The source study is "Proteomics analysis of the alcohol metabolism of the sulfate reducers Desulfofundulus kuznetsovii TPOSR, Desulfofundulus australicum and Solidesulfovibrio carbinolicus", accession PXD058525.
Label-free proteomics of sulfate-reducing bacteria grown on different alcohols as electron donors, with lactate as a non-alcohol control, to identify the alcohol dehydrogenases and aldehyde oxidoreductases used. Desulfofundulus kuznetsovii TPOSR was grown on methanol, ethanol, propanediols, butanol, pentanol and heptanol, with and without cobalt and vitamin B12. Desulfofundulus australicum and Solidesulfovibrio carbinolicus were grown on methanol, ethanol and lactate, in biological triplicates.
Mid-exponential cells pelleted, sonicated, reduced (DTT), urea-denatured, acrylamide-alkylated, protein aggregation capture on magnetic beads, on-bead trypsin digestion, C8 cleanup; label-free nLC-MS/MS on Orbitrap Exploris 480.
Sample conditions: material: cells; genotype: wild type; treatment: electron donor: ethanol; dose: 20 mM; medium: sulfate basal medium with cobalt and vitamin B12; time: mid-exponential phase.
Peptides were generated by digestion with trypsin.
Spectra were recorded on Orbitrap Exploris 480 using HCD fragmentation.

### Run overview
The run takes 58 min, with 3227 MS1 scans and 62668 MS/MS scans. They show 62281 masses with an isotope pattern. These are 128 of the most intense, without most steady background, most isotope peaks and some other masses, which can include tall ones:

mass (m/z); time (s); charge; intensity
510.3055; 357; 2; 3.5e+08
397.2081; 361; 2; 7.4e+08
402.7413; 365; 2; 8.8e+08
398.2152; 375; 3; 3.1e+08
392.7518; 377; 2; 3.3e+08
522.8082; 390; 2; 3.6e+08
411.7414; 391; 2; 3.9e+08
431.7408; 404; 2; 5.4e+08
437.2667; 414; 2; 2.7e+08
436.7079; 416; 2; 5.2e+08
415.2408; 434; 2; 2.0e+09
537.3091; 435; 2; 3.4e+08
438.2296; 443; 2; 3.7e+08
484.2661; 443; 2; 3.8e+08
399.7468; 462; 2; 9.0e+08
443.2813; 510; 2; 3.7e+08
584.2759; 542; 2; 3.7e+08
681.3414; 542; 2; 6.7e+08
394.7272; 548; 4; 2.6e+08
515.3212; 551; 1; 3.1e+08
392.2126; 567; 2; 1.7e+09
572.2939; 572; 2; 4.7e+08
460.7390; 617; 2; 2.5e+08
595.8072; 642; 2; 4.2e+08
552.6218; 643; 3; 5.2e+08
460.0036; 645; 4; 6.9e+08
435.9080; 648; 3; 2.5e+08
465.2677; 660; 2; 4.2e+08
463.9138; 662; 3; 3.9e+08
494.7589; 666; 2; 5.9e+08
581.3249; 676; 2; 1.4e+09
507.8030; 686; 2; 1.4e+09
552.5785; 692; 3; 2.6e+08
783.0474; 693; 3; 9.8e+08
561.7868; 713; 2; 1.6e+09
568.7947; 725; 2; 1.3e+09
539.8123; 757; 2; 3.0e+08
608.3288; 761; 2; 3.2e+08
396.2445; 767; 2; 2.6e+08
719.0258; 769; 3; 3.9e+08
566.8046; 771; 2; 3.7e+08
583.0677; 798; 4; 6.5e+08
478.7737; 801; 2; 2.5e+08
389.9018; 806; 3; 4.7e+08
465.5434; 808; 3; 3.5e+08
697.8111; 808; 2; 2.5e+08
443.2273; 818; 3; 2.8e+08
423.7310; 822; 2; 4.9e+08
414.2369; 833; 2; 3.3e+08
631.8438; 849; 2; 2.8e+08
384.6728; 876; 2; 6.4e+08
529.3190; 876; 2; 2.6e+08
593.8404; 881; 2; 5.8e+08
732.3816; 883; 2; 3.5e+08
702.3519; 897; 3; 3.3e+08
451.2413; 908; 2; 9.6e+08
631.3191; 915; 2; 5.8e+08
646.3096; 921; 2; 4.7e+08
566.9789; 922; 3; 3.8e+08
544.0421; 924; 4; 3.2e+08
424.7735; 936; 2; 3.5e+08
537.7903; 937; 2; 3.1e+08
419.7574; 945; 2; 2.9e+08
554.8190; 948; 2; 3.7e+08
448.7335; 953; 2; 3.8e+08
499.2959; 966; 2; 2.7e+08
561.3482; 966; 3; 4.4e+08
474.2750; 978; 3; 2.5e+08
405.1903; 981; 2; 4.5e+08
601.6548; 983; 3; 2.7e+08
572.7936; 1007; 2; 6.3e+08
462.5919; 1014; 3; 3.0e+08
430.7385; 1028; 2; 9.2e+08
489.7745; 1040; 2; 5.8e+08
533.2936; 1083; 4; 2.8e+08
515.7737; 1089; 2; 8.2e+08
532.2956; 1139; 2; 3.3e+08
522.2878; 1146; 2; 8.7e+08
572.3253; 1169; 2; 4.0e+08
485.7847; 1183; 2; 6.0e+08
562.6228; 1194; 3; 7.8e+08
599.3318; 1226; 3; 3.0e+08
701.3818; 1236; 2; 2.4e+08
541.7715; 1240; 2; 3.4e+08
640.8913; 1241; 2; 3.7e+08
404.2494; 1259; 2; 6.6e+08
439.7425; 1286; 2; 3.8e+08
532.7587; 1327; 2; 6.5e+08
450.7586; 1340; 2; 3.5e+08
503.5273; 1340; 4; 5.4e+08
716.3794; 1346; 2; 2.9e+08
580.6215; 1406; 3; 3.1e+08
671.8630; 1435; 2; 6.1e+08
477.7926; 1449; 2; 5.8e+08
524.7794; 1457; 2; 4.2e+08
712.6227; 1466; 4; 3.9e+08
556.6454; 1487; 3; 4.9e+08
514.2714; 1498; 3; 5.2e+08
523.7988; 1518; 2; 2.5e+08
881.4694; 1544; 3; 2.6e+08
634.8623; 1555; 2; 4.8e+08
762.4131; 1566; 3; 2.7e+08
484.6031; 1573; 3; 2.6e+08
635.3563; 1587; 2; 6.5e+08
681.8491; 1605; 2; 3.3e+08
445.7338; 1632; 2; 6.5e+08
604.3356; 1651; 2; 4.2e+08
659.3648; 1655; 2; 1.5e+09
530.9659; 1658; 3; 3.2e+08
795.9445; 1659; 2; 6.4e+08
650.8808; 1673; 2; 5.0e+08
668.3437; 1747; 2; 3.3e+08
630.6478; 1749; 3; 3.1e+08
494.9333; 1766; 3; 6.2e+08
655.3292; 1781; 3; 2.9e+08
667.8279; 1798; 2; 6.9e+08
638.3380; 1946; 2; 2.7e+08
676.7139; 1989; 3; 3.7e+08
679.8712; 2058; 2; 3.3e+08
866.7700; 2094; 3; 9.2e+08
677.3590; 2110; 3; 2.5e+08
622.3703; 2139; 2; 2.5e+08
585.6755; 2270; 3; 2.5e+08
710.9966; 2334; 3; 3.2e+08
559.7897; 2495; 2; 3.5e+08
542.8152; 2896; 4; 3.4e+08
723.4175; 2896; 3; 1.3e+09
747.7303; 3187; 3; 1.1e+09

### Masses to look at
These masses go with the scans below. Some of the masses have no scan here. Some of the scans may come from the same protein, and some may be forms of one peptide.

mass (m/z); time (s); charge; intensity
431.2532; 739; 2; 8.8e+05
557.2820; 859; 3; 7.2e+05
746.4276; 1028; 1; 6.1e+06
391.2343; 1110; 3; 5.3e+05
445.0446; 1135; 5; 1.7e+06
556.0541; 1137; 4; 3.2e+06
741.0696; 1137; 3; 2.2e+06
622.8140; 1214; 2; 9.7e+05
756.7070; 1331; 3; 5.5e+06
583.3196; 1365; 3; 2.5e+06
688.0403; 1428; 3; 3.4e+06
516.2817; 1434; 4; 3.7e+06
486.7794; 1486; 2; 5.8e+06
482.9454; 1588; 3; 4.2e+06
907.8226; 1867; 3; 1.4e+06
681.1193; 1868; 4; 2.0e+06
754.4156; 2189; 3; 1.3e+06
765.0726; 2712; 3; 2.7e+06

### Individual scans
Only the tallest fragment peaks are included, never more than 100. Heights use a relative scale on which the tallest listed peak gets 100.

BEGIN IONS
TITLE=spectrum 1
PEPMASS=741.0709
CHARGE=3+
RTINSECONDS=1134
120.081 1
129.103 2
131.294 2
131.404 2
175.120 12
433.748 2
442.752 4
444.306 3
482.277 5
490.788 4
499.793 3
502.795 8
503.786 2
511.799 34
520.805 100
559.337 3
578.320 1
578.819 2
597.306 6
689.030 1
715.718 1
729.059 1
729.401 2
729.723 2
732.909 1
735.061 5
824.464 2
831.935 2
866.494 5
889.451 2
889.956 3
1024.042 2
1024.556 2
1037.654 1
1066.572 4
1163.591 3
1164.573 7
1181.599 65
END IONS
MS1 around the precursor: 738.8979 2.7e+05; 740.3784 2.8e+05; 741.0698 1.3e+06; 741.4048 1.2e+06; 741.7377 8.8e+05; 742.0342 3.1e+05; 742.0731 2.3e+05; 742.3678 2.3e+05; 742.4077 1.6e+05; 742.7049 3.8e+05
Fragment matches:
* 175.120 = y1 +R
* 444.306 = y3 +LR
* 559.337 = y4 +D
* 520.805 = y8^2+
* 578.320 = y9^2+ +D
* 1066.572 = b10
* 1181.599 = b11 +D
* 831.935 = b15^2+
* 889.451 = b16^2+ +D
* 1024.042 = b18^2+ +LR
* 511.799 = y8-18^2+
* 1163.591 = b11-18
* 1164.573 = b11-17
* 735.061 = p-18^3+
* 482.277 = internal-LRPD
* 597.306 = internal-PRLDD
* 578.819 = y9^2+ 13C
* 889.956 = b16^2+ 13C
Putative peptide: QTQGVALRPDDPRLDDLRR, probability 0.90
Protein: Peptidylprolyl isomerase (C3Y92_09950, A0A4P6I182, Solidesulfovibrio carbinolicus)

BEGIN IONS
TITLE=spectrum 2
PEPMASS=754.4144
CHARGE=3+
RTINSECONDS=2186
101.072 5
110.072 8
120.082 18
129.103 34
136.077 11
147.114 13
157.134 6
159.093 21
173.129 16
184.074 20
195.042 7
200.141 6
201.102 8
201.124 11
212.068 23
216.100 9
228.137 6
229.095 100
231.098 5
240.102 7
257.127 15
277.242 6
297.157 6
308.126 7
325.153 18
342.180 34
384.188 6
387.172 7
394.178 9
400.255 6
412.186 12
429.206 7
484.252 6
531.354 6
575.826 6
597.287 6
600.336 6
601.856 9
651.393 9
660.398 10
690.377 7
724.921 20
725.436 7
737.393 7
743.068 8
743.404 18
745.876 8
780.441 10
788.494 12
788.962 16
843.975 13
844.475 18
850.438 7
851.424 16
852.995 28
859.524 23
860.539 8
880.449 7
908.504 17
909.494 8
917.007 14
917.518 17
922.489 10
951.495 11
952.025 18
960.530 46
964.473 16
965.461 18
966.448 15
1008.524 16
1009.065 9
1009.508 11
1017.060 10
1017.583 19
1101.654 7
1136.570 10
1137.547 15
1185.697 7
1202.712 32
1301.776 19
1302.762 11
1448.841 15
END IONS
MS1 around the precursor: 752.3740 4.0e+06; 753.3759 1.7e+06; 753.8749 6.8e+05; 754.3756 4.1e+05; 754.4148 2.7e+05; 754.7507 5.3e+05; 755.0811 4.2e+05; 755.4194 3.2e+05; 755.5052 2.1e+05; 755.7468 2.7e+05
Fragment matches:
* 147.114 = y1 +K
* 531.354 = y5
* 660.398 = y6 +E
* 788.494 = y7 +K
* 859.524 = y8 +A
* 1101.654 = y10 +EL
* 1202.712 = y11 +T
* 601.856 = y11^2+
* 1301.776 = y12 +V
* 651.393 = y12^2+
* 1448.841 = y13 +F
* 724.921 = y13^2+
* 788.962 = y14^2+ +Q
* 852.995 = y15^2+ +Q
* 917.007 = y16^2+ +Q
* 960.530 = y17^2+ +S
* 1017.060 = y18^2+ +L
* 229.095 = b2 +NN
* 342.180 = b3 +L
* 429.206 = b4 +S
* 129.103 = y1-18
* 1185.697 = y11-17
* 780.441 = y14-17^2+
* 843.975 = y15-18^2+
* 844.475 = y15-17^2+
* 908.504 = y16-17^2+
* 952.025 = y17-17^2+
* 212.068 = b2-17
* 325.153 = b3-17
* 412.186 = b4-17
* 201.102 = a2
* 173.129 = internal-LS-28
* 200.141 = internal-AK
* 201.124 = internal-LS
* 216.100 = internal-SQ
* 228.137 = internal-NL
* 231.098 = internal-TE
* 257.127 = internal-QQ
* 101.072 = Imm-Q
* 120.082 = Imm-F
Putative peptide: NNLSQQQFVTELAKEGLTLK, probability 0.99
Protein: Peptidylprolyl isomerase (C3Y92_09950, A0A4P6I182, Solidesulfovibrio carbinolicus)

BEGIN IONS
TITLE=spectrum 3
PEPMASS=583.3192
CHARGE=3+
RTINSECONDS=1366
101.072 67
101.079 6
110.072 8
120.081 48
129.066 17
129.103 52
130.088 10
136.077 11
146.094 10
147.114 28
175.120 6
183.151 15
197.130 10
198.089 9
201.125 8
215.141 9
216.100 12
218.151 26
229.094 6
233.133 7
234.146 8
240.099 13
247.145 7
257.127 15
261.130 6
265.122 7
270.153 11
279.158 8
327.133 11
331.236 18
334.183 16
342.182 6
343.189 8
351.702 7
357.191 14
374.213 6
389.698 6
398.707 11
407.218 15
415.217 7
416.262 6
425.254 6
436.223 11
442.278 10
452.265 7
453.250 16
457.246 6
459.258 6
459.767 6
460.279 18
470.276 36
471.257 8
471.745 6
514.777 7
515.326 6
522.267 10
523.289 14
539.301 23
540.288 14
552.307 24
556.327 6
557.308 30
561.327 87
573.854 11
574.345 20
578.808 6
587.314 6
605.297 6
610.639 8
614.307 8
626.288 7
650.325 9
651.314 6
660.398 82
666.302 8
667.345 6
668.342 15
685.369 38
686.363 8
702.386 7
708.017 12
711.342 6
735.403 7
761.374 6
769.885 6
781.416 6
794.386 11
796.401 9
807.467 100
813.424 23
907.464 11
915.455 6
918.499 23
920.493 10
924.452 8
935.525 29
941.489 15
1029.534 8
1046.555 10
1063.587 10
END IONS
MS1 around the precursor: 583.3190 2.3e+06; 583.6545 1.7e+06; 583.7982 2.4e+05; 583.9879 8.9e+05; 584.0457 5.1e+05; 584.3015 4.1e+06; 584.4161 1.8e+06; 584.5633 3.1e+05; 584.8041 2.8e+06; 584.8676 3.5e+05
Fragment matches:
* 147.114 = y1 +K
* 218.151 = y2 +A
* 331.236 = y3 +L
* 460.279 = y4 +E
* 561.327 = y5 +T
* 660.398 = y6 +V
* 807.467 = y7 +F
* 935.525 = y8 +Q
* 1063.587 = y9 +Q
* 357.191 = b3 +KNN
* 470.276 = b4 +L
* 557.308 = b5 +S
* 279.158 = b5^2+
* 685.369 = b6 +Q
* 343.189 = b6^2+
* 813.424 = b7 +Q
* 407.218 = b7^2+
* 941.489 = b8 +Q
* 129.103 = y1-18
* 130.088 = y1-17
* 201.125 = y2-17
* 918.499 = y8-17
* 459.258 = y8-18^2+
* 1046.555 = y9-17
* 523.289 = y9-18^2+
* 587.314 = y10-18^2+
* 452.265 = b4-18
* 453.250 = b4-17
* 539.301 = b5-18
* 540.288 = b5-17
* 270.153 = b5-18^2+
* 668.342 = b6-17
* 334.183 = b6-18^2+
* 796.401 = b7-17
* 398.707 = b7-17^2+
* 924.452 = b8-17
* 442.278 = a4
* 198.089 = internal-SQ-18
* 216.100 = internal-SQ
* 229.094 = internal-NN
* 247.145 = internal-FV
* 257.127 = internal-QQ
* 342.182 = internal-NNL
* 457.246 = internal-LSQQ
* 101.072 = Imm-Q
* 120.081 = Imm-F
Putative peptide: KNNLSQQQFVTELAK, probability 0.99
Protein: Peptidylprolyl isomerase (C3Y92_09950, A0A4P6I182, Solidesulfovibrio carbinolicus)

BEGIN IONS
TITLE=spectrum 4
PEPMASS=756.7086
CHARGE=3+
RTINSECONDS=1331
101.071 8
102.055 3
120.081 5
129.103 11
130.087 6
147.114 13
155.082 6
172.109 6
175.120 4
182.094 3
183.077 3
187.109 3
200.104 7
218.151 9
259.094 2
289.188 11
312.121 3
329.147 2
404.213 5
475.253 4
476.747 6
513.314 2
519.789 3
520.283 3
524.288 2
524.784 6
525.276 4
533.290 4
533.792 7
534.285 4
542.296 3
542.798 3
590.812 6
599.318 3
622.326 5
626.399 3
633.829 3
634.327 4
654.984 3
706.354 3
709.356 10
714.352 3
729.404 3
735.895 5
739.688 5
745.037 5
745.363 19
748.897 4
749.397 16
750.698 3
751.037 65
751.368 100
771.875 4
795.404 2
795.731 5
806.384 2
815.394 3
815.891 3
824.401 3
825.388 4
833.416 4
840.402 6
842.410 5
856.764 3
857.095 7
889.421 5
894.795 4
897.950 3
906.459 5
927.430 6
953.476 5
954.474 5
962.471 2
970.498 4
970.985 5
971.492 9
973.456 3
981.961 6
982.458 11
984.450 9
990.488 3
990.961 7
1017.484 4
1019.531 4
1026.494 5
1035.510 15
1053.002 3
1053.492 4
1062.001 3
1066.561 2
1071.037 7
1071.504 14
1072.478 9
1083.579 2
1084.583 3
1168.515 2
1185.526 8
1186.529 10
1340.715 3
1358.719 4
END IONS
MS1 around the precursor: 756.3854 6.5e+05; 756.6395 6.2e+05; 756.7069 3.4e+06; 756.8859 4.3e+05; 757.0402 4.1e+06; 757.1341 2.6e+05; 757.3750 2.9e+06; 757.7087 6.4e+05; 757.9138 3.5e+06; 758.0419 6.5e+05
Fragment matches:
* 147.114 = y1 +K
* 218.151 = y2 +A
* 289.188 = y3 +A
* 404.213 = y4 +D
* 475.253 = y5 +A
* 622.326 = y6 +F
* 709.356 = y7 +S
* 840.402 = y8 +M
* 927.430 = y9 +S
* 984.450 = y10 +G
* 1185.526 = y12 +NS
* 200.104 = b2 +QA
* 329.147 = b3 +E
* 842.410 = b7
* 970.498 = b8 +K
* 1083.579 = b9 +I
* 542.296 = b9^2+
* 599.318 = b10^2+ +N
* 129.103 = y1-18
* 130.087 = y1-17
* 1026.494 = y19-17^2+
* 182.094 = b2-18
* 183.077 = b2-17
* 312.121 = b3-17
* 824.401 = b7-18
* 953.476 = b8-17
* 476.747 = b8-18^2+
* 1066.561 = b9-17
* 533.290 = b9-18^2+
* 633.829 = b11-18^2+
* 634.327 = b11-17^2+
* 706.354 = b13-17^2+
* 771.875 = b14-17^2+
* 101.071 = a1
* 172.109 = a2
* 750.698 = p-18^3+
* 751.037 = p-17^3+
* 259.094 = internal-EE
* 513.314 = internal-LRDK
* 102.055 = Imm-E
* 120.081 = Imm-F
* 542.798 = b9^2+ 13C
* 751.368 = p-17^3+ 13C
* 954.474 = b8-17 13C
* 1084.583 = b9 13C
* 1186.529 = y12 13C
Putative peptide: QAEELRDKINSGSMSFADAAK, probability 0.99
Protein: Peptidylprolyl isomerase (C3Y92_09950, A0A4P6I182, Solidesulfovibrio carbinolicus)

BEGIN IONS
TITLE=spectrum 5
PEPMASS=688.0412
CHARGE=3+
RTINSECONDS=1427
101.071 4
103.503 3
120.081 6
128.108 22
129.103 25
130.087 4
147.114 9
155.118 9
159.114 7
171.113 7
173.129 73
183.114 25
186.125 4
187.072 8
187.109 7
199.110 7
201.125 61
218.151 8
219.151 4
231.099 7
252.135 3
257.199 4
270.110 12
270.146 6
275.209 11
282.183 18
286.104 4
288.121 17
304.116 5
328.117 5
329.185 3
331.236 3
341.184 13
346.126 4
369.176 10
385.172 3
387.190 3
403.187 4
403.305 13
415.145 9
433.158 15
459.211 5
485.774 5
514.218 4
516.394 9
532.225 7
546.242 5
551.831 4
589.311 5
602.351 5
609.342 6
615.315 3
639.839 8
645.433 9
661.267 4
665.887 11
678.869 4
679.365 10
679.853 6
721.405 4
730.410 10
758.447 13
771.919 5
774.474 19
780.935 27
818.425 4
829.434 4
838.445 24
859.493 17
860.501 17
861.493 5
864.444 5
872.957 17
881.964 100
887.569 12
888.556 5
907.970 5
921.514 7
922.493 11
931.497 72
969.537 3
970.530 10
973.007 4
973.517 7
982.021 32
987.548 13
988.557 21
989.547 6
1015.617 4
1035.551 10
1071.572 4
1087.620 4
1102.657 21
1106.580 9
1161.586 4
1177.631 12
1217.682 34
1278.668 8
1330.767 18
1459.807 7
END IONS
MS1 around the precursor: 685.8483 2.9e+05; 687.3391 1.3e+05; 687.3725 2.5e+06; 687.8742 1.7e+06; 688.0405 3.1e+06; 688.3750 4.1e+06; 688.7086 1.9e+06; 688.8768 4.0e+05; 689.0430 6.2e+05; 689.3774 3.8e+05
Fragment matches:
* 147.114 = y1 +K
* 275.209 = y2 +K
* 403.305 = y3 +K
* 516.394 = y4 +I
* 645.433 = y5 +E
* 774.474 = y6 +E
* 887.569 = y7 +I
* 1015.617 = y8 +Q
* 1102.657 = y9 +S
* 551.831 = y9^2+
* 1217.682 = y10 +D
* 609.342 = y10^2+
* 1330.767 = y11 +I
* 665.887 = y11^2+
* 1459.807 = y12 +E
* 730.410 = y12^2+
* 780.935 = y13^2+ +T
* 838.445 = y14^2+ +D
* 881.964 = y15^2+ +S
* 931.497 = y16^2+ +V
* 982.021 = y17^2+ +T
* 201.125 = b2 +VT
* 129.103 = y1-18
* 130.087 = y1-17
* 257.199 = y2-18
* 721.405 = y12-18^2+
* 771.919 = y13-18^2+
* 829.434 = y14-18^2+
* 872.957 = y15-18^2+
* 922.493 = y16-18^2+
* 973.007 = y17-18^2+
* 973.517 = y17-17^2+
* 183.114 = b2-18
* 282.183 = b3-18
* 173.129 = a2
* 159.114 = internal-VS-28
* 187.109 = internal-VS
* 231.099 = internal-TE
* 286.104 = internal-SDT-18
* 304.116 = internal-SDT
* 328.117 = internal-DTE-18
* 329.185 = internal-SQI
* 346.126 = internal-DTE
* 403.187 = internal-TVSD
* 433.158 = internal-SDTE
* 459.211 = internal-DTEI
* 101.071 = Imm-Q
Putative peptide: VTVSDTEIDSQIEEIKKK, probability 0.99
Protein: Peptidylprolyl isomerase (C3Y92_09950, A0A4P6I182, Solidesulfovibrio carbinolicus)
Probably co-isolated: GETVQTGVEAALAK [z=2] - b2 187.072, y2 218.151, b3 288.121, y3 331.236, b4 387.190, y6 602.351, y8 758.447, y9 859.493, y10 987.548

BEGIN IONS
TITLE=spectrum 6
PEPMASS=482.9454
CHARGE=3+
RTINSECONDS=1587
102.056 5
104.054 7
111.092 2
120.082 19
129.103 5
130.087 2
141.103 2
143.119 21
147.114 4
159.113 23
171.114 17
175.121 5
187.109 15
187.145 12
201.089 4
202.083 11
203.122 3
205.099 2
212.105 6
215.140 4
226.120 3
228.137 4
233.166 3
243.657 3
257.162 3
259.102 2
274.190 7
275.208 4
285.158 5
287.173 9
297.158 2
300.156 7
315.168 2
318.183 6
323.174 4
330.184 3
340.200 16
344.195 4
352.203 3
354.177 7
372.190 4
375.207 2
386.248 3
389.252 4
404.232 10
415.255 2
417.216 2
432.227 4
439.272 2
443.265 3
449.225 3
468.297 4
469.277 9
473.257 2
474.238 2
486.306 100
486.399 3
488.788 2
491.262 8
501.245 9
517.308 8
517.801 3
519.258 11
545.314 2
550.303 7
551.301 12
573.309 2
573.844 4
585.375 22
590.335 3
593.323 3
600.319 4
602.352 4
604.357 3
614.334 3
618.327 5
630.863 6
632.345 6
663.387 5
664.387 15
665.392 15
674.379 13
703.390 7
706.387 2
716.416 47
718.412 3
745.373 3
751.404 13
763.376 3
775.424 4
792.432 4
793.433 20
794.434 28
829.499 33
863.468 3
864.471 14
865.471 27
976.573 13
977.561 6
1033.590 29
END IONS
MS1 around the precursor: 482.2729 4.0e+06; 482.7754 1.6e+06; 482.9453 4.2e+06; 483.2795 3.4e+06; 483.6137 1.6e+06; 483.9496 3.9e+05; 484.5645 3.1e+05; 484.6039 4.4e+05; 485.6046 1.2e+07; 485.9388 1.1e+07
Fragment matches:
* 147.114 = y1 +K
* 275.208 = y2 +K
* 389.252 = y3 +N
* 486.306 = y4 +P
* 243.657 = y4^2+
* 585.375 = y5 +V
* 716.416 = y6 +M
* 829.499 = y7 +I
* 415.255 = y7^2+
* 976.573 = y8 +F
* 488.788 = y8^2+
* 1033.590 = y9 +G
* 573.844 = y10^2+ +L
* 602.352 = y11^2+ +G
* 630.863 = y12^2+ +G
* 674.379 = y13^2+ +S
* 187.109 = b2 +VS
* 618.327 = b7
* 129.103 = y1-18
* 130.087 = y1-17
* 468.297 = y4-18
* 469.277 = y4-17
* 226.120 = b3-18
* 600.319 = b7-18
* 159.113 = a2
* 590.335 = a7
* 202.083 = internal-SGG
* 205.099 = internal-GF
* 212.105 = internal-PN
* 228.137 = internal-GGL
* 285.158 = internal-GGLG
* 315.168 = internal-SGGL
* 318.183 = internal-LGF
* 340.200 = internal-PNK
* 375.207 = internal-GLGF
* 439.272 = internal-VPNK
* 449.225 = internal-GFIM
* 104.054 = Imm-M
* 120.082 = Imm-F
Putative peptide: VSGGLGFIMVPNKK, probability 0.99
Protein: Peptidylprolyl isomerase (C3Y92_09950, A0A4P6I182, Solidesulfovibrio carbinolicus)
Probably co-isolated: VAELFEVR [z=2] - b2 171.114, y1 175.121, y2 274.190, b3 300.156, y4 550.303, y5 663.387, y6 792.432, y7 863.468

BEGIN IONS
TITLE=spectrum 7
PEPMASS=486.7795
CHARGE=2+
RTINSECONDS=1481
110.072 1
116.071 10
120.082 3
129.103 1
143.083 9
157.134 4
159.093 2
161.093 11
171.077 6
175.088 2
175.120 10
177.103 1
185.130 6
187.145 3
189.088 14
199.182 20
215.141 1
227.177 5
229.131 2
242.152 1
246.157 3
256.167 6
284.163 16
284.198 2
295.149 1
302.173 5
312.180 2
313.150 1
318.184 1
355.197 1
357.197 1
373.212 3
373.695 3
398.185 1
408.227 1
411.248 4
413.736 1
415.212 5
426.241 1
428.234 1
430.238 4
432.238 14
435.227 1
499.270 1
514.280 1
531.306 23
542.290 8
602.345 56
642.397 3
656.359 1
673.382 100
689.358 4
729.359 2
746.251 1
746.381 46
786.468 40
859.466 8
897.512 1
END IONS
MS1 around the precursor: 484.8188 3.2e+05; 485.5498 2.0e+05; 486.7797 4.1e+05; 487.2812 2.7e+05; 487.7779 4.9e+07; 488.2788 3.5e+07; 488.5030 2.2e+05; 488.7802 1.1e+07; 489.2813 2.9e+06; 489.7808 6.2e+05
Fragment matches:
* 175.120 = y1 +R
* 312.180 = y2 +H
* 411.248 = y3 +V
* 542.290 = y4 +M
* 689.358 = y5 +F
* 746.381 = y6 +G
* 373.695 = y6^2+
* 859.466 = y7 +L
* 430.238 = y7^2+
* 227.177 = b2 +LL
* 284.198 = b3 +G
* 729.359 = y6-17
* 199.182 = a2
* 318.184 = internal-LGF
* 110.072 = Imm-H
* 120.082 = Imm-F
Putative peptide: LLGFMVHR, probability 0.99
Protein: Peptidylprolyl isomerase (C3Y92_09950, A0A4P6I182, Solidesulfovibrio carbinolicus)
Probably co-isolated: STIAAVWAR [z=2] - b2 189.088, y2 246.157, b3 302.173, b4 373.212, y3 432.238, y4 531.306, y5 602.345, y6 673.382, y7 786.468

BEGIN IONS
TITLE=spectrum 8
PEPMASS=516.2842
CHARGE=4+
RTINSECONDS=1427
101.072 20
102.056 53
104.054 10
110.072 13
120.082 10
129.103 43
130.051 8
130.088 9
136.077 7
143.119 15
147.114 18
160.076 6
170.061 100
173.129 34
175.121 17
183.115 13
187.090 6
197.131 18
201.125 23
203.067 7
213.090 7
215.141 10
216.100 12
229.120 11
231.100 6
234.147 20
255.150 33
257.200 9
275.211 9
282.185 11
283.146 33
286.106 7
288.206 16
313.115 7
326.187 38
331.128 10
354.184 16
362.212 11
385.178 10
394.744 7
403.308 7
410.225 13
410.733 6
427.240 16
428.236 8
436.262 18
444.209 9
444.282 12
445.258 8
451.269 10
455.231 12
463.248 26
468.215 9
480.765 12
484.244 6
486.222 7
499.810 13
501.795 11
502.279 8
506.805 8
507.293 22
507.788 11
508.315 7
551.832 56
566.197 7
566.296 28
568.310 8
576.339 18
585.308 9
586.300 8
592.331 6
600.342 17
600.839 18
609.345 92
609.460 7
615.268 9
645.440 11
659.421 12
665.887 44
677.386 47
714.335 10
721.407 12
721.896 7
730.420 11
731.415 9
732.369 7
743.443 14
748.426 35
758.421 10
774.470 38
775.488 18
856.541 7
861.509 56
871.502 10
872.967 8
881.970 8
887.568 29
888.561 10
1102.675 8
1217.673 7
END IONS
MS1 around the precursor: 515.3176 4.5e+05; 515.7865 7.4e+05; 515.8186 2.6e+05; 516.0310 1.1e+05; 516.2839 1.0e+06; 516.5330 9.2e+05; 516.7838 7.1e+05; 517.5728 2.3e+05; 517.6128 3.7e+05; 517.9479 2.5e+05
Same neutral mass as scan 5, in a different charge state and at about the same time. Shared peaks include that scan's y7, y9, y9^2+, y10, y10^2+, y11^2+, y12^2+ and y15^2+.
Fragment matches:
* 147.114 = y1 +K
* 275.211 = y2 +K
* 403.308 = y3 +K
* 645.440 = y5 +EI
* 774.470 = y6 +E
* 887.568 = y7 +I
* 444.282 = y7^2+
* 508.315 = y8^2+ +Q
* 1102.675 = y9 +S
* 551.832 = y9^2+
* 1217.673 = y10 +D
* 609.345 = y10^2+
* 665.887 = y11^2+ +I
* 730.420 = y12^2+ +E
* 881.970 = y15^2+ +SDT
* 201.125 = b2 +VT
* 129.103 = y1-18
* 130.088 = y1-17
* 257.200 = y2-18
* 499.810 = y8-17^2+
* 600.342 = y10-18^2+
* 600.839 = y10-17^2+
* 721.407 = y12-18^2+
* 721.896 = y12-17^2+
* 872.967 = y15-18^2+
* 183.115 = b2-18
* 282.185 = b3-18
* 484.244 = b5-18
* 714.335 = b7-18
* 173.129 = a2
* 313.115 = internal-DSQ-18
* 331.128 = internal-DSQ
* 101.072 = Imm-Q
* 102.056 = Imm-E
Putative peptide: VTVSDTEIDSQIEEIKKK, probability 0.99
Protein: Peptidylprolyl isomerase (C3Y92_09950, A0A4P6I182, Solidesulfovibrio carbinolicus)

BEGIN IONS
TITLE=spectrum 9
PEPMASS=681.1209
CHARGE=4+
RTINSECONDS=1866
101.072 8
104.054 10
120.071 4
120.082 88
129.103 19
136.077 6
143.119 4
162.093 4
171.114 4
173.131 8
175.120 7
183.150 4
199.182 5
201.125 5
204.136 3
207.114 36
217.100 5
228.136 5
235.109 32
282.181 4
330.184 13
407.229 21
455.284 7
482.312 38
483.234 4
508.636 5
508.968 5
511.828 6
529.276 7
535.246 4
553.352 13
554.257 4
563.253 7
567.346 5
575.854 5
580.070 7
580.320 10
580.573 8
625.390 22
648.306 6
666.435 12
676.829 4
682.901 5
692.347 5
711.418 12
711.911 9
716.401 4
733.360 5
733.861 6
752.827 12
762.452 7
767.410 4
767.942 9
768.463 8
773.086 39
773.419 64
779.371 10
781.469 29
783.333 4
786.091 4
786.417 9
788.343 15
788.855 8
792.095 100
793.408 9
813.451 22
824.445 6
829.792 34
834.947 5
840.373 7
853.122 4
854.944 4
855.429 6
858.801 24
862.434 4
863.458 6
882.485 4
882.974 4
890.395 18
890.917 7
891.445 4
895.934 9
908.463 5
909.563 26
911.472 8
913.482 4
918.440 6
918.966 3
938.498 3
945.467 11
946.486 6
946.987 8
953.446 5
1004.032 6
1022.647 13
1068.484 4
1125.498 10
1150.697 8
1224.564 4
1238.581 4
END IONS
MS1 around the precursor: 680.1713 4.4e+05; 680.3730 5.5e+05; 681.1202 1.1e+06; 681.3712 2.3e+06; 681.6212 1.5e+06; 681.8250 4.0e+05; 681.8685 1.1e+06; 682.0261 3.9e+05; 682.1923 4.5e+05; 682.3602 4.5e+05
Fragment matches:
* 175.120 = y1 +R
* 482.312 = y4 +PPL
* 553.352 = y5 +A
* 666.435 = y6 +L
* 781.469 = y7 +D
* 909.563 = y8 +K
* 455.284 = y8^2+
* 1022.647 = y9 +I
* 511.828 = y9^2+
* 1150.697 = y10 +Q
* 575.854 = y10^2+
* 625.390 = y11^2+ +V
* 682.901 = y12^2+ +D
* 711.418 = y13^2+ +G
* 882.485 = y17^2+
* 1004.032 = y19^2+ +DQ
* 773.086 = y22^3+ +PGR
* 792.095 = y23^3+ +G
* 829.792 = y24^3+ +I
* 858.801 = y25^3+ +S
* 235.109 = b2 +FS
* 567.346 = y10-17^2+
* 217.100 = b2-18
* 330.184 = b3-18
* 207.114 = a2
* 143.119 = internal-IG-28
* 171.114 = internal-IG
* 173.131 = internal-SI-28
* 201.125 = internal-SI
* 228.136 = internal-VQ
* 282.181 = internal-LAP
* 101.072 = Imm-Q
* 120.082 = Imm-F
* 773.419 = y22^3+ 13C
Putative peptide: FSIGPGRDQGGDLGDVQIKDLAPPLR, probability 0.99
Protein: Peptidylprolyl isomerase (C3Y92_09950, A0A4P6I182, Solidesulfovibrio carbinolicus)

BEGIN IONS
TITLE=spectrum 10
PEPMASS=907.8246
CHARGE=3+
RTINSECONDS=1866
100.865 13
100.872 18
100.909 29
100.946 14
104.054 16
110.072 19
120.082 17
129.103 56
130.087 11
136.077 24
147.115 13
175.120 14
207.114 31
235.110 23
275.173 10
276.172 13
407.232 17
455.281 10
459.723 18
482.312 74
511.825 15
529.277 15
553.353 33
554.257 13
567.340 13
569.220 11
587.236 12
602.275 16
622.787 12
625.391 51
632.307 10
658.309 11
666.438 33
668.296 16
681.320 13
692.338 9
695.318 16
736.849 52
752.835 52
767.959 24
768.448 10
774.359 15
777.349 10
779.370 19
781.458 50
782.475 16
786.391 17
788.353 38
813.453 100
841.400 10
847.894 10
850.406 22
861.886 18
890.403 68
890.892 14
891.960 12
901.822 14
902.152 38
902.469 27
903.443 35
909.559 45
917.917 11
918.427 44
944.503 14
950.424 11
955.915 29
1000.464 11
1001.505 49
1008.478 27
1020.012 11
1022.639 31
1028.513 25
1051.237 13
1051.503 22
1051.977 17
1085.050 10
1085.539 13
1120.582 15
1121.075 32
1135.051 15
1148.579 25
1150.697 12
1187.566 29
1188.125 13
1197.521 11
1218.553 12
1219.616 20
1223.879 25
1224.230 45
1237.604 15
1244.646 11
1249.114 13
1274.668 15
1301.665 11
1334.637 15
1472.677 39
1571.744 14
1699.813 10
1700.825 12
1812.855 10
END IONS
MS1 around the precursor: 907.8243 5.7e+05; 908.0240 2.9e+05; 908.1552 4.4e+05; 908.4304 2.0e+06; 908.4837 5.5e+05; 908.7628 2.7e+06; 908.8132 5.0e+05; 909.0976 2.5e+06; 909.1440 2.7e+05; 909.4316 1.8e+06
The same neutral mass as scan 9, at another charge and at about the same time. Shared peaks include scan 9's y6, y7, y8, y8^2+, y9, y9^2+, y10 and y11^2+.
Fragment matches:
* 175.120 = y1 +R
* 482.312 = y4 +PPL
* 553.353 = y5 +A
* 666.438 = y6 +L
* 781.458 = y7 +D
* 909.559 = y8 +K
* 455.281 = y8^2+
* 1022.639 = y9 +I
* 511.825 = y9^2+
* 1150.697 = y10 +Q
* 625.391 = y11^2+ +V
* 767.959 = y14^2+ +LGD
* 235.110 = b2 +FS
* 1187.566 = b12
* 1472.677 = b15 +LGD
* 736.849 = b15^2+
* 1571.744 = b16 +V
* 786.391 = b16^2+
* 1699.813 = b17 +Q
* 850.406 = b17^2+
* 1812.855 = b18 +I
* 1028.513 = b20^2+ +KD
* 1085.050 = b21^2+ +L
* 1120.582 = b22^2+ +A
* 567.340 = y10-17^2+
* 841.400 = b17-18^2+
* 1020.012 = b20-17^2+
* 207.114 = a2
* 901.822 = p-18^3+
* 902.152 = p-17^3+
* 120.082 = Imm-F
* 1121.075 = b22^2+ 13C
* 1700.825 = b17 13C
Putative peptide: FSIGPGRDQGGDLGDVQIKDLAPPLR, probability 0.90
Protein: Peptidylprolyl isomerase (C3Y92_09950, A0A4P6I182, Solidesulfovibrio carbinolicus)
Probably co-isolated: MEGHNVLHPMGWDAFGMPAENAAIK [z=3] - y1 147.115, b5 569.220, y8 813.453, b8 918.427, y11 1148.579, y12 1219.616

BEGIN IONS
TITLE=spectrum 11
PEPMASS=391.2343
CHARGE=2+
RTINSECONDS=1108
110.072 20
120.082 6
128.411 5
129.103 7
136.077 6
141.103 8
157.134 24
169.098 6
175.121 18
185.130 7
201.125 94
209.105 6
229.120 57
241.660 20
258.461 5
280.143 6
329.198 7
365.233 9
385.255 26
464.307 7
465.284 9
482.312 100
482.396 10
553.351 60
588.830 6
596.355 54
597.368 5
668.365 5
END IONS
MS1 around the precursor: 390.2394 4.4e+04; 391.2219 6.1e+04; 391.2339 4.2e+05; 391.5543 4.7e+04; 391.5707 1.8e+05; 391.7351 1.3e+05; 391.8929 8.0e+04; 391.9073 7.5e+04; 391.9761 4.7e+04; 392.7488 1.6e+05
Relative to scan 10, the neutral mass is about 1940.00 Da lighter. Recurring here: scan 10's y1, y4 and y5.
Fragment matches:
* 175.121 = y1 +R
* 385.255 = y3 +PL
* 482.312 = y4 +P
* 241.660 = y4^2+
* 553.351 = y5 +A
* 229.120 = b2 +DL
* 465.284 = y4-17
* 201.125 = a2
* 141.103 = internal-AP-28
* 157.134 = internal-LA-28
* 169.098 = internal-AP
* 185.130 = internal-LA
Putative peptide: DLAPPLR, probability 0.70
Protein: Peptidylprolyl isomerase (C3Y92_09950, A0A4P6I182, Solidesulfovibrio carbinolicus), if the peptide is right

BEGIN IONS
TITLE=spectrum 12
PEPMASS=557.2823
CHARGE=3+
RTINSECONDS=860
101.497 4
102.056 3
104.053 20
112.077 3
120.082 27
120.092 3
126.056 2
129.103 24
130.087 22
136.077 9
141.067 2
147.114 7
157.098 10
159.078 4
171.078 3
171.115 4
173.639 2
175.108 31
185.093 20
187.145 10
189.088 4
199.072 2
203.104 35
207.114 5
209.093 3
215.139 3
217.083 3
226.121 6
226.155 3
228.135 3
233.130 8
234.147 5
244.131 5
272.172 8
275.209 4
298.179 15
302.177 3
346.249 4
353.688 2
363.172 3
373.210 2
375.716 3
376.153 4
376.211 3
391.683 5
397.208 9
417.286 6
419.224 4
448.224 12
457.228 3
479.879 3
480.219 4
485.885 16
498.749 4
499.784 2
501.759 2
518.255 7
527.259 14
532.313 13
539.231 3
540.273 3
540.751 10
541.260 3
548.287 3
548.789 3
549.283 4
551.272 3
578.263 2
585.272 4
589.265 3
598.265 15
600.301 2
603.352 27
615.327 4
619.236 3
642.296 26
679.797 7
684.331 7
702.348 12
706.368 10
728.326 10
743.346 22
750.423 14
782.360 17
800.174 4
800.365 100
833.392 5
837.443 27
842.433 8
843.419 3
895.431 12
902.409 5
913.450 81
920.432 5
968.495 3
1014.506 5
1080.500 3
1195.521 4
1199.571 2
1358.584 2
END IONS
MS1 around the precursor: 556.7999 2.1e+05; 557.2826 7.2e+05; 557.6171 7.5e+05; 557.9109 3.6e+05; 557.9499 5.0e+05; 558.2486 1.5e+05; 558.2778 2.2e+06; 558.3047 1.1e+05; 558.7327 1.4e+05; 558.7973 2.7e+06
Fragment matches:
* 147.114 = y1 +K
* 275.209 = y2 +K
* 346.249 = y3 +A
* 417.286 = y4 +A
* 532.313 = y5 +D
* 603.352 = y6 +A
* 302.177 = y6^2+
* 750.423 = y7 +F
* 375.716 = y7^2+
* 837.443 = y8 +S
* 419.224 = y8^2+
* 968.495 = y9 +M
* 1199.571 = y12 +SGS
* 600.301 = y12^2+
* 244.131 = b2 +DK
* 702.348 = b7
* 833.392 = b8 +M
* 920.432 = b9 +S
* 129.103 = y1-18
* 130.087 = y1-17
* 226.121 = b2-18
* 540.273 = b5-18
* 541.260 = b5-17
* 684.331 = b7-18
* 902.409 = b9-18
* 551.272 = p-18^3+
* 104.053 = Imm-M
* 120.082 = Imm-F
Putative peptide: DKINSGSMSFADAAKK, probability 0.99
Protein: Peptidylprolyl isomerase (C3Y92_09950, A0A4P6I182, Solidesulfovibrio carbinolicus)
Probably co-isolated: TTLGTGGMYSK [z=2] - b2 203.104, y2 234.147, b4 373.210, y5 585.272, y6 642.296, y7 743.346, y8 800.365, y9 913.450, y10 1014.506

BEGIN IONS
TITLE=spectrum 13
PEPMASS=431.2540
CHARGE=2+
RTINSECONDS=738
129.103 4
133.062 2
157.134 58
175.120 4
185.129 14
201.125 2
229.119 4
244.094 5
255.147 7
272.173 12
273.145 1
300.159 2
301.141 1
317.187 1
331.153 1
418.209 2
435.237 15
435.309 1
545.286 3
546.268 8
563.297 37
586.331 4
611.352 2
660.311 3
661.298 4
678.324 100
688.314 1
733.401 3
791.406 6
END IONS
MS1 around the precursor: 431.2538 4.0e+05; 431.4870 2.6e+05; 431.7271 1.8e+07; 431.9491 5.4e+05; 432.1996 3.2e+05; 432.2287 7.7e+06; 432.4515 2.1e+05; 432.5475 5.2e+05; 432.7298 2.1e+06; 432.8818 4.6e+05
Fragment matches:
* 175.120 = y1 +R
* 586.331 = y6
* 733.401 = y7 +F
Putative peptide: KFSIGPGR, probability 0.70
Protein: Peptidylprolyl isomerase (C3Y92_09950, A0A4P6I182, Solidesulfovibrio carbinolicus), if the peptide is right
Probably co-isolated: ALDQYPR [z=2] - b2 185.129, y2 272.173, y3 435.237, y4 563.297, y5 678.324, y6 791.406

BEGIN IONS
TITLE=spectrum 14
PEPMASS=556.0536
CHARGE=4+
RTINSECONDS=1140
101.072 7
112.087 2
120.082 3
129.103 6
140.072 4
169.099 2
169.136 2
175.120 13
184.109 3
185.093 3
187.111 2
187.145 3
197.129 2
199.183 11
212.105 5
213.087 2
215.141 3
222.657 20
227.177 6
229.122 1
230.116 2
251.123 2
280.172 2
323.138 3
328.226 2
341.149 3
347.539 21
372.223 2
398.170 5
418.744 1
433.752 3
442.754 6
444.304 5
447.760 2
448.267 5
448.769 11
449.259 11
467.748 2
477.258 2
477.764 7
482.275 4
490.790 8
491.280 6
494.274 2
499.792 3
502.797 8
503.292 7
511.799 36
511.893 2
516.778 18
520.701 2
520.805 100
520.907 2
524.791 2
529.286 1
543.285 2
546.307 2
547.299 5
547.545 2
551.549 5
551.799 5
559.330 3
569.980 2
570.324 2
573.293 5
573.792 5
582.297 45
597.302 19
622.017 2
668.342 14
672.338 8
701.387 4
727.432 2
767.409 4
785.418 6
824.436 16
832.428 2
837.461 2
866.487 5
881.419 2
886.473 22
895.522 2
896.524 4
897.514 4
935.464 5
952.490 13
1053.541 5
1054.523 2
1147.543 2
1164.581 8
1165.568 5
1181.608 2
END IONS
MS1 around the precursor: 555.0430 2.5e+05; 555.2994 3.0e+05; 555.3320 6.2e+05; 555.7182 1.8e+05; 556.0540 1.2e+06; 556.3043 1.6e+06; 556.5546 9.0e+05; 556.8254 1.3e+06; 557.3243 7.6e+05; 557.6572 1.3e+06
Same neutral mass as scan 1, in a different charge state and at about the same time. Shared peaks include scan 1's b11, y1, y3, y4 and y8^2+.
Fragment matches:
* 175.120 = y1 +R
* 444.304 = y3 +LR
* 222.657 = y3^2+
* 559.330 = y4 +D
* 280.172 = y4^2+
* 520.805 = y8^2+
* 347.539 = y8^3+
* 546.307 = y13^3+
* 569.980 = y14^3+ +A
* 622.017 = y16^3+ +GV
* 230.116 = b2 +QT
* 1181.608 = b11
* 511.799 = y8-18^2+
* 212.105 = b2-18
* 213.087 = b2-17
* 341.149 = b3-17
* 398.170 = b4-17
* 837.461 = b8-17
* 418.744 = b8-18^2+
* 524.791 = b10-18^2+
* 1164.581 = b11-17
* 582.297 = b11-18^2+
* 101.072 = a1
* 551.549 = p-18^4+
* 551.799 = p-17^4+
* 229.122 = internal-LD
* 482.275 = internal-LRPD
* 597.302 = internal-PRLDD
* 112.087 = Imm-R-17
Putative peptide: QTQGVALRPDDPRLDDLRR, probability 0.90
Protein: Peptidylprolyl isomerase (C3Y92_09950, A0A4P6I182, Solidesulfovibrio carbinolicus)
Probably co-isolated: IITIDGPAGAGK [z=2] - b2 227.177, b3 328.226, y8 672.338, y9 785.418, y10 886.473

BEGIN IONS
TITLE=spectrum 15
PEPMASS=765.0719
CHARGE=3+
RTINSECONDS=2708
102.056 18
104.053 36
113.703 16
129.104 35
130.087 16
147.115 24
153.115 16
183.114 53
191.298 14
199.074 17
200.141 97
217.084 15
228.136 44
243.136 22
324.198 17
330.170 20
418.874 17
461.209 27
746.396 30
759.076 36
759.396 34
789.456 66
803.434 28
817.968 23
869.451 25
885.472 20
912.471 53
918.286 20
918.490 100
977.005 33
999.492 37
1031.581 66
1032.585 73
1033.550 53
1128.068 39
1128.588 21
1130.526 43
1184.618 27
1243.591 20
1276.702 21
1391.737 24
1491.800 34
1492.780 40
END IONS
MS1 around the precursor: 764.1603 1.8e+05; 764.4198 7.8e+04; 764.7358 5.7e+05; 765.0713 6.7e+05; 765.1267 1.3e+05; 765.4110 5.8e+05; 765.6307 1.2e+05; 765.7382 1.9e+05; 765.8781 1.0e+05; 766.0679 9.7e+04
Fragment matches:
* 147.115 = y1 +K
* 789.456 = y7
* 918.490 = y8 +E
* 1031.581 = y9 +I
* 1491.800 = y13
* 746.396 = y13^2+
* 228.136 = b2 +QV
* 129.104 = y1-18
* 130.087 = y1-17
* 324.198 = b3-17
* 999.492 = b9-18
* 1130.526 = b10-18
* 1243.591 = b11-18
* 200.141 = a2
* 759.076 = p-17^3+
* 199.074 = internal-ES-18
* 217.084 = internal-ES
* 243.136 = internal-LE
* 330.170 = internal-LES
* 461.209 = internal-LESM
* 102.056 = Imm-E
* 104.053 = Imm-M
* 1032.585 = y9 13C
Putative peptide: QVLESMITDMLIESEANKLK picked at isotope +1, probability 0.90
Protein: Peptidylprolyl isomerase (C3Y92_09950, A0A4P6I182, Solidesulfovibrio carbinolicus)

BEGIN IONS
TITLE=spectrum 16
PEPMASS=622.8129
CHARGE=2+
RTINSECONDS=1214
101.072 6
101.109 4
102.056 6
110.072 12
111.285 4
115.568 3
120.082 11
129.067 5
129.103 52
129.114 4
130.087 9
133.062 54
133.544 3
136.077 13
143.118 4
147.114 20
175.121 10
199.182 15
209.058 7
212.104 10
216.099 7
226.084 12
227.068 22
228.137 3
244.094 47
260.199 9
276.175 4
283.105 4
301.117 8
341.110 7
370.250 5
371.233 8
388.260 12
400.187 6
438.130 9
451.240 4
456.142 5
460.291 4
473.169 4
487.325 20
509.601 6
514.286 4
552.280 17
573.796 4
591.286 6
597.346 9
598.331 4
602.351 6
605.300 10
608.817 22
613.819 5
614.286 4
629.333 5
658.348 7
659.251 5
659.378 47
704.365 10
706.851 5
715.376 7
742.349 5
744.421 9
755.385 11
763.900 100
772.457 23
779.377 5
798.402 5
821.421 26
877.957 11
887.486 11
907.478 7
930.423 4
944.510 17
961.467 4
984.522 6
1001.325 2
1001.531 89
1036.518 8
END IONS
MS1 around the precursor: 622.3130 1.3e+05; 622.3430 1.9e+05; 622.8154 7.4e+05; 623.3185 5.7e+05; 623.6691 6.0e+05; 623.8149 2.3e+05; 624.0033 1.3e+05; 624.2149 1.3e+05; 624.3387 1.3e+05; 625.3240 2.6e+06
Fragment matches:
* 147.114 = y1 +K
* 260.199 = y2 +I
* 388.260 = y3 +Q
* 487.325 = y4 +V
* 602.351 = y5 +D
* 659.378 = y6 +G
* 772.457 = y7 +L
* 887.486 = y8 +D
* 944.510 = y9 +G
* 1001.531 = y10 +G
* 244.094 = b2 +DQ
* 301.117 = b3 +G
* 473.169 = b5 +GD
* 129.103 = y1-18
* 130.087 = y1-17
* 370.250 = y3-18
* 371.233 = y3-17
* 984.522 = y10-17
* 226.084 = b2-18
* 227.068 = b2-17
* 283.105 = b3-18
* 341.110 = b4-17
* 456.142 = b5-17
* 216.099 = a2
* 613.819 = p-18^2+
* 228.137 = internal-VQ
* 400.187 = internal-GDVQ
* 101.072 = Imm-Q
* 101.109 = Imm-K
Putative peptide: DQGGDLGDVQIK, probability 0.99
Protein: Peptidylprolyl isomerase (C3Y92_09950, A0A4P6I182, Solidesulfovibrio carbinolicus)

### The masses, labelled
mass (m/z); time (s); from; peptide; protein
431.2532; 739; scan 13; KFSIGPGR (uncertain); Peptidylprolyl isomerase (A0A4P6I182), if the peptide is right
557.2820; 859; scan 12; DKINSGSMSFADAAKK; Peptidylprolyl isomerase (A0A4P6I182)
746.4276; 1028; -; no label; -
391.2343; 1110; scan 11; DLAPPLR (uncertain); Peptidylprolyl isomerase (A0A4P6I182), if the peptide is right
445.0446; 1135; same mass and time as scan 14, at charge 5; QTQGVALRPDDPRLDDLRR; Peptidylprolyl isomerase (A0A4P6I182)
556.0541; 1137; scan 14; QTQGVALRPDDPRLDDLRR; Peptidylprolyl isomerase (A0A4P6I182)
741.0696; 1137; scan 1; QTQGVALRPDDPRLDDLRR; Peptidylprolyl isomerase (A0A4P6I182)
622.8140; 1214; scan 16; DQGGDLGDVQIK; Peptidylprolyl isomerase (A0A4P6I182)
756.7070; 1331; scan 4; QAEELRDKINSGSMSFADAAK; Peptidylprolyl isomerase (A0A4P6I182)
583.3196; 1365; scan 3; KNNLSQQQFVTELAK; Peptidylprolyl isomerase (A0A4P6I182)
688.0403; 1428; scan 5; VTVSDTEIDSQIEEIKKK; Peptidylprolyl isomerase (A0A4P6I182)
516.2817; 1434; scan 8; VTVSDTEIDSQIEEIKKK; Peptidylprolyl isomerase (A0A4P6I182)
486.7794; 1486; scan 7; LLGFMVHR; Peptidylprolyl isomerase (A0A4P6I182)
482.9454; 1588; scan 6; VSGGLGFIMVPNKK; Peptidylprolyl isomerase (A0A4P6I182)
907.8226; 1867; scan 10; FSIGPGRDQGGDLGDVQIKDLAPPLR; Peptidylprolyl isomerase (A0A4P6I182)
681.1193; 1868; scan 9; FSIGPGRDQGGDLGDVQIKDLAPPLR; Peptidylprolyl isomerase (A0A4P6I182)
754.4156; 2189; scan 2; NNLSQQQFVTELAKEGLTLK; Peptidylprolyl isomerase (A0A4P6I182)
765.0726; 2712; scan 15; QVLESMITDMLIESEANKLK picked at isotope +1; Peptidylprolyl isomerase (A0A4P6I182)

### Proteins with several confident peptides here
- Scans 1, 2, 3, 4, 5, 6, 7, 8, 9, 10, 12, 14, 15 and 16: 11 peptides of Peptidylprolyl isomerase (C3Y92_09950, A0A4P6I182, Solidesulfovibrio carbinolicus). These scans cover residues 54-130, 145-152 and 183-244 of its 330 residues. Scans 11 and 13 may belong here too.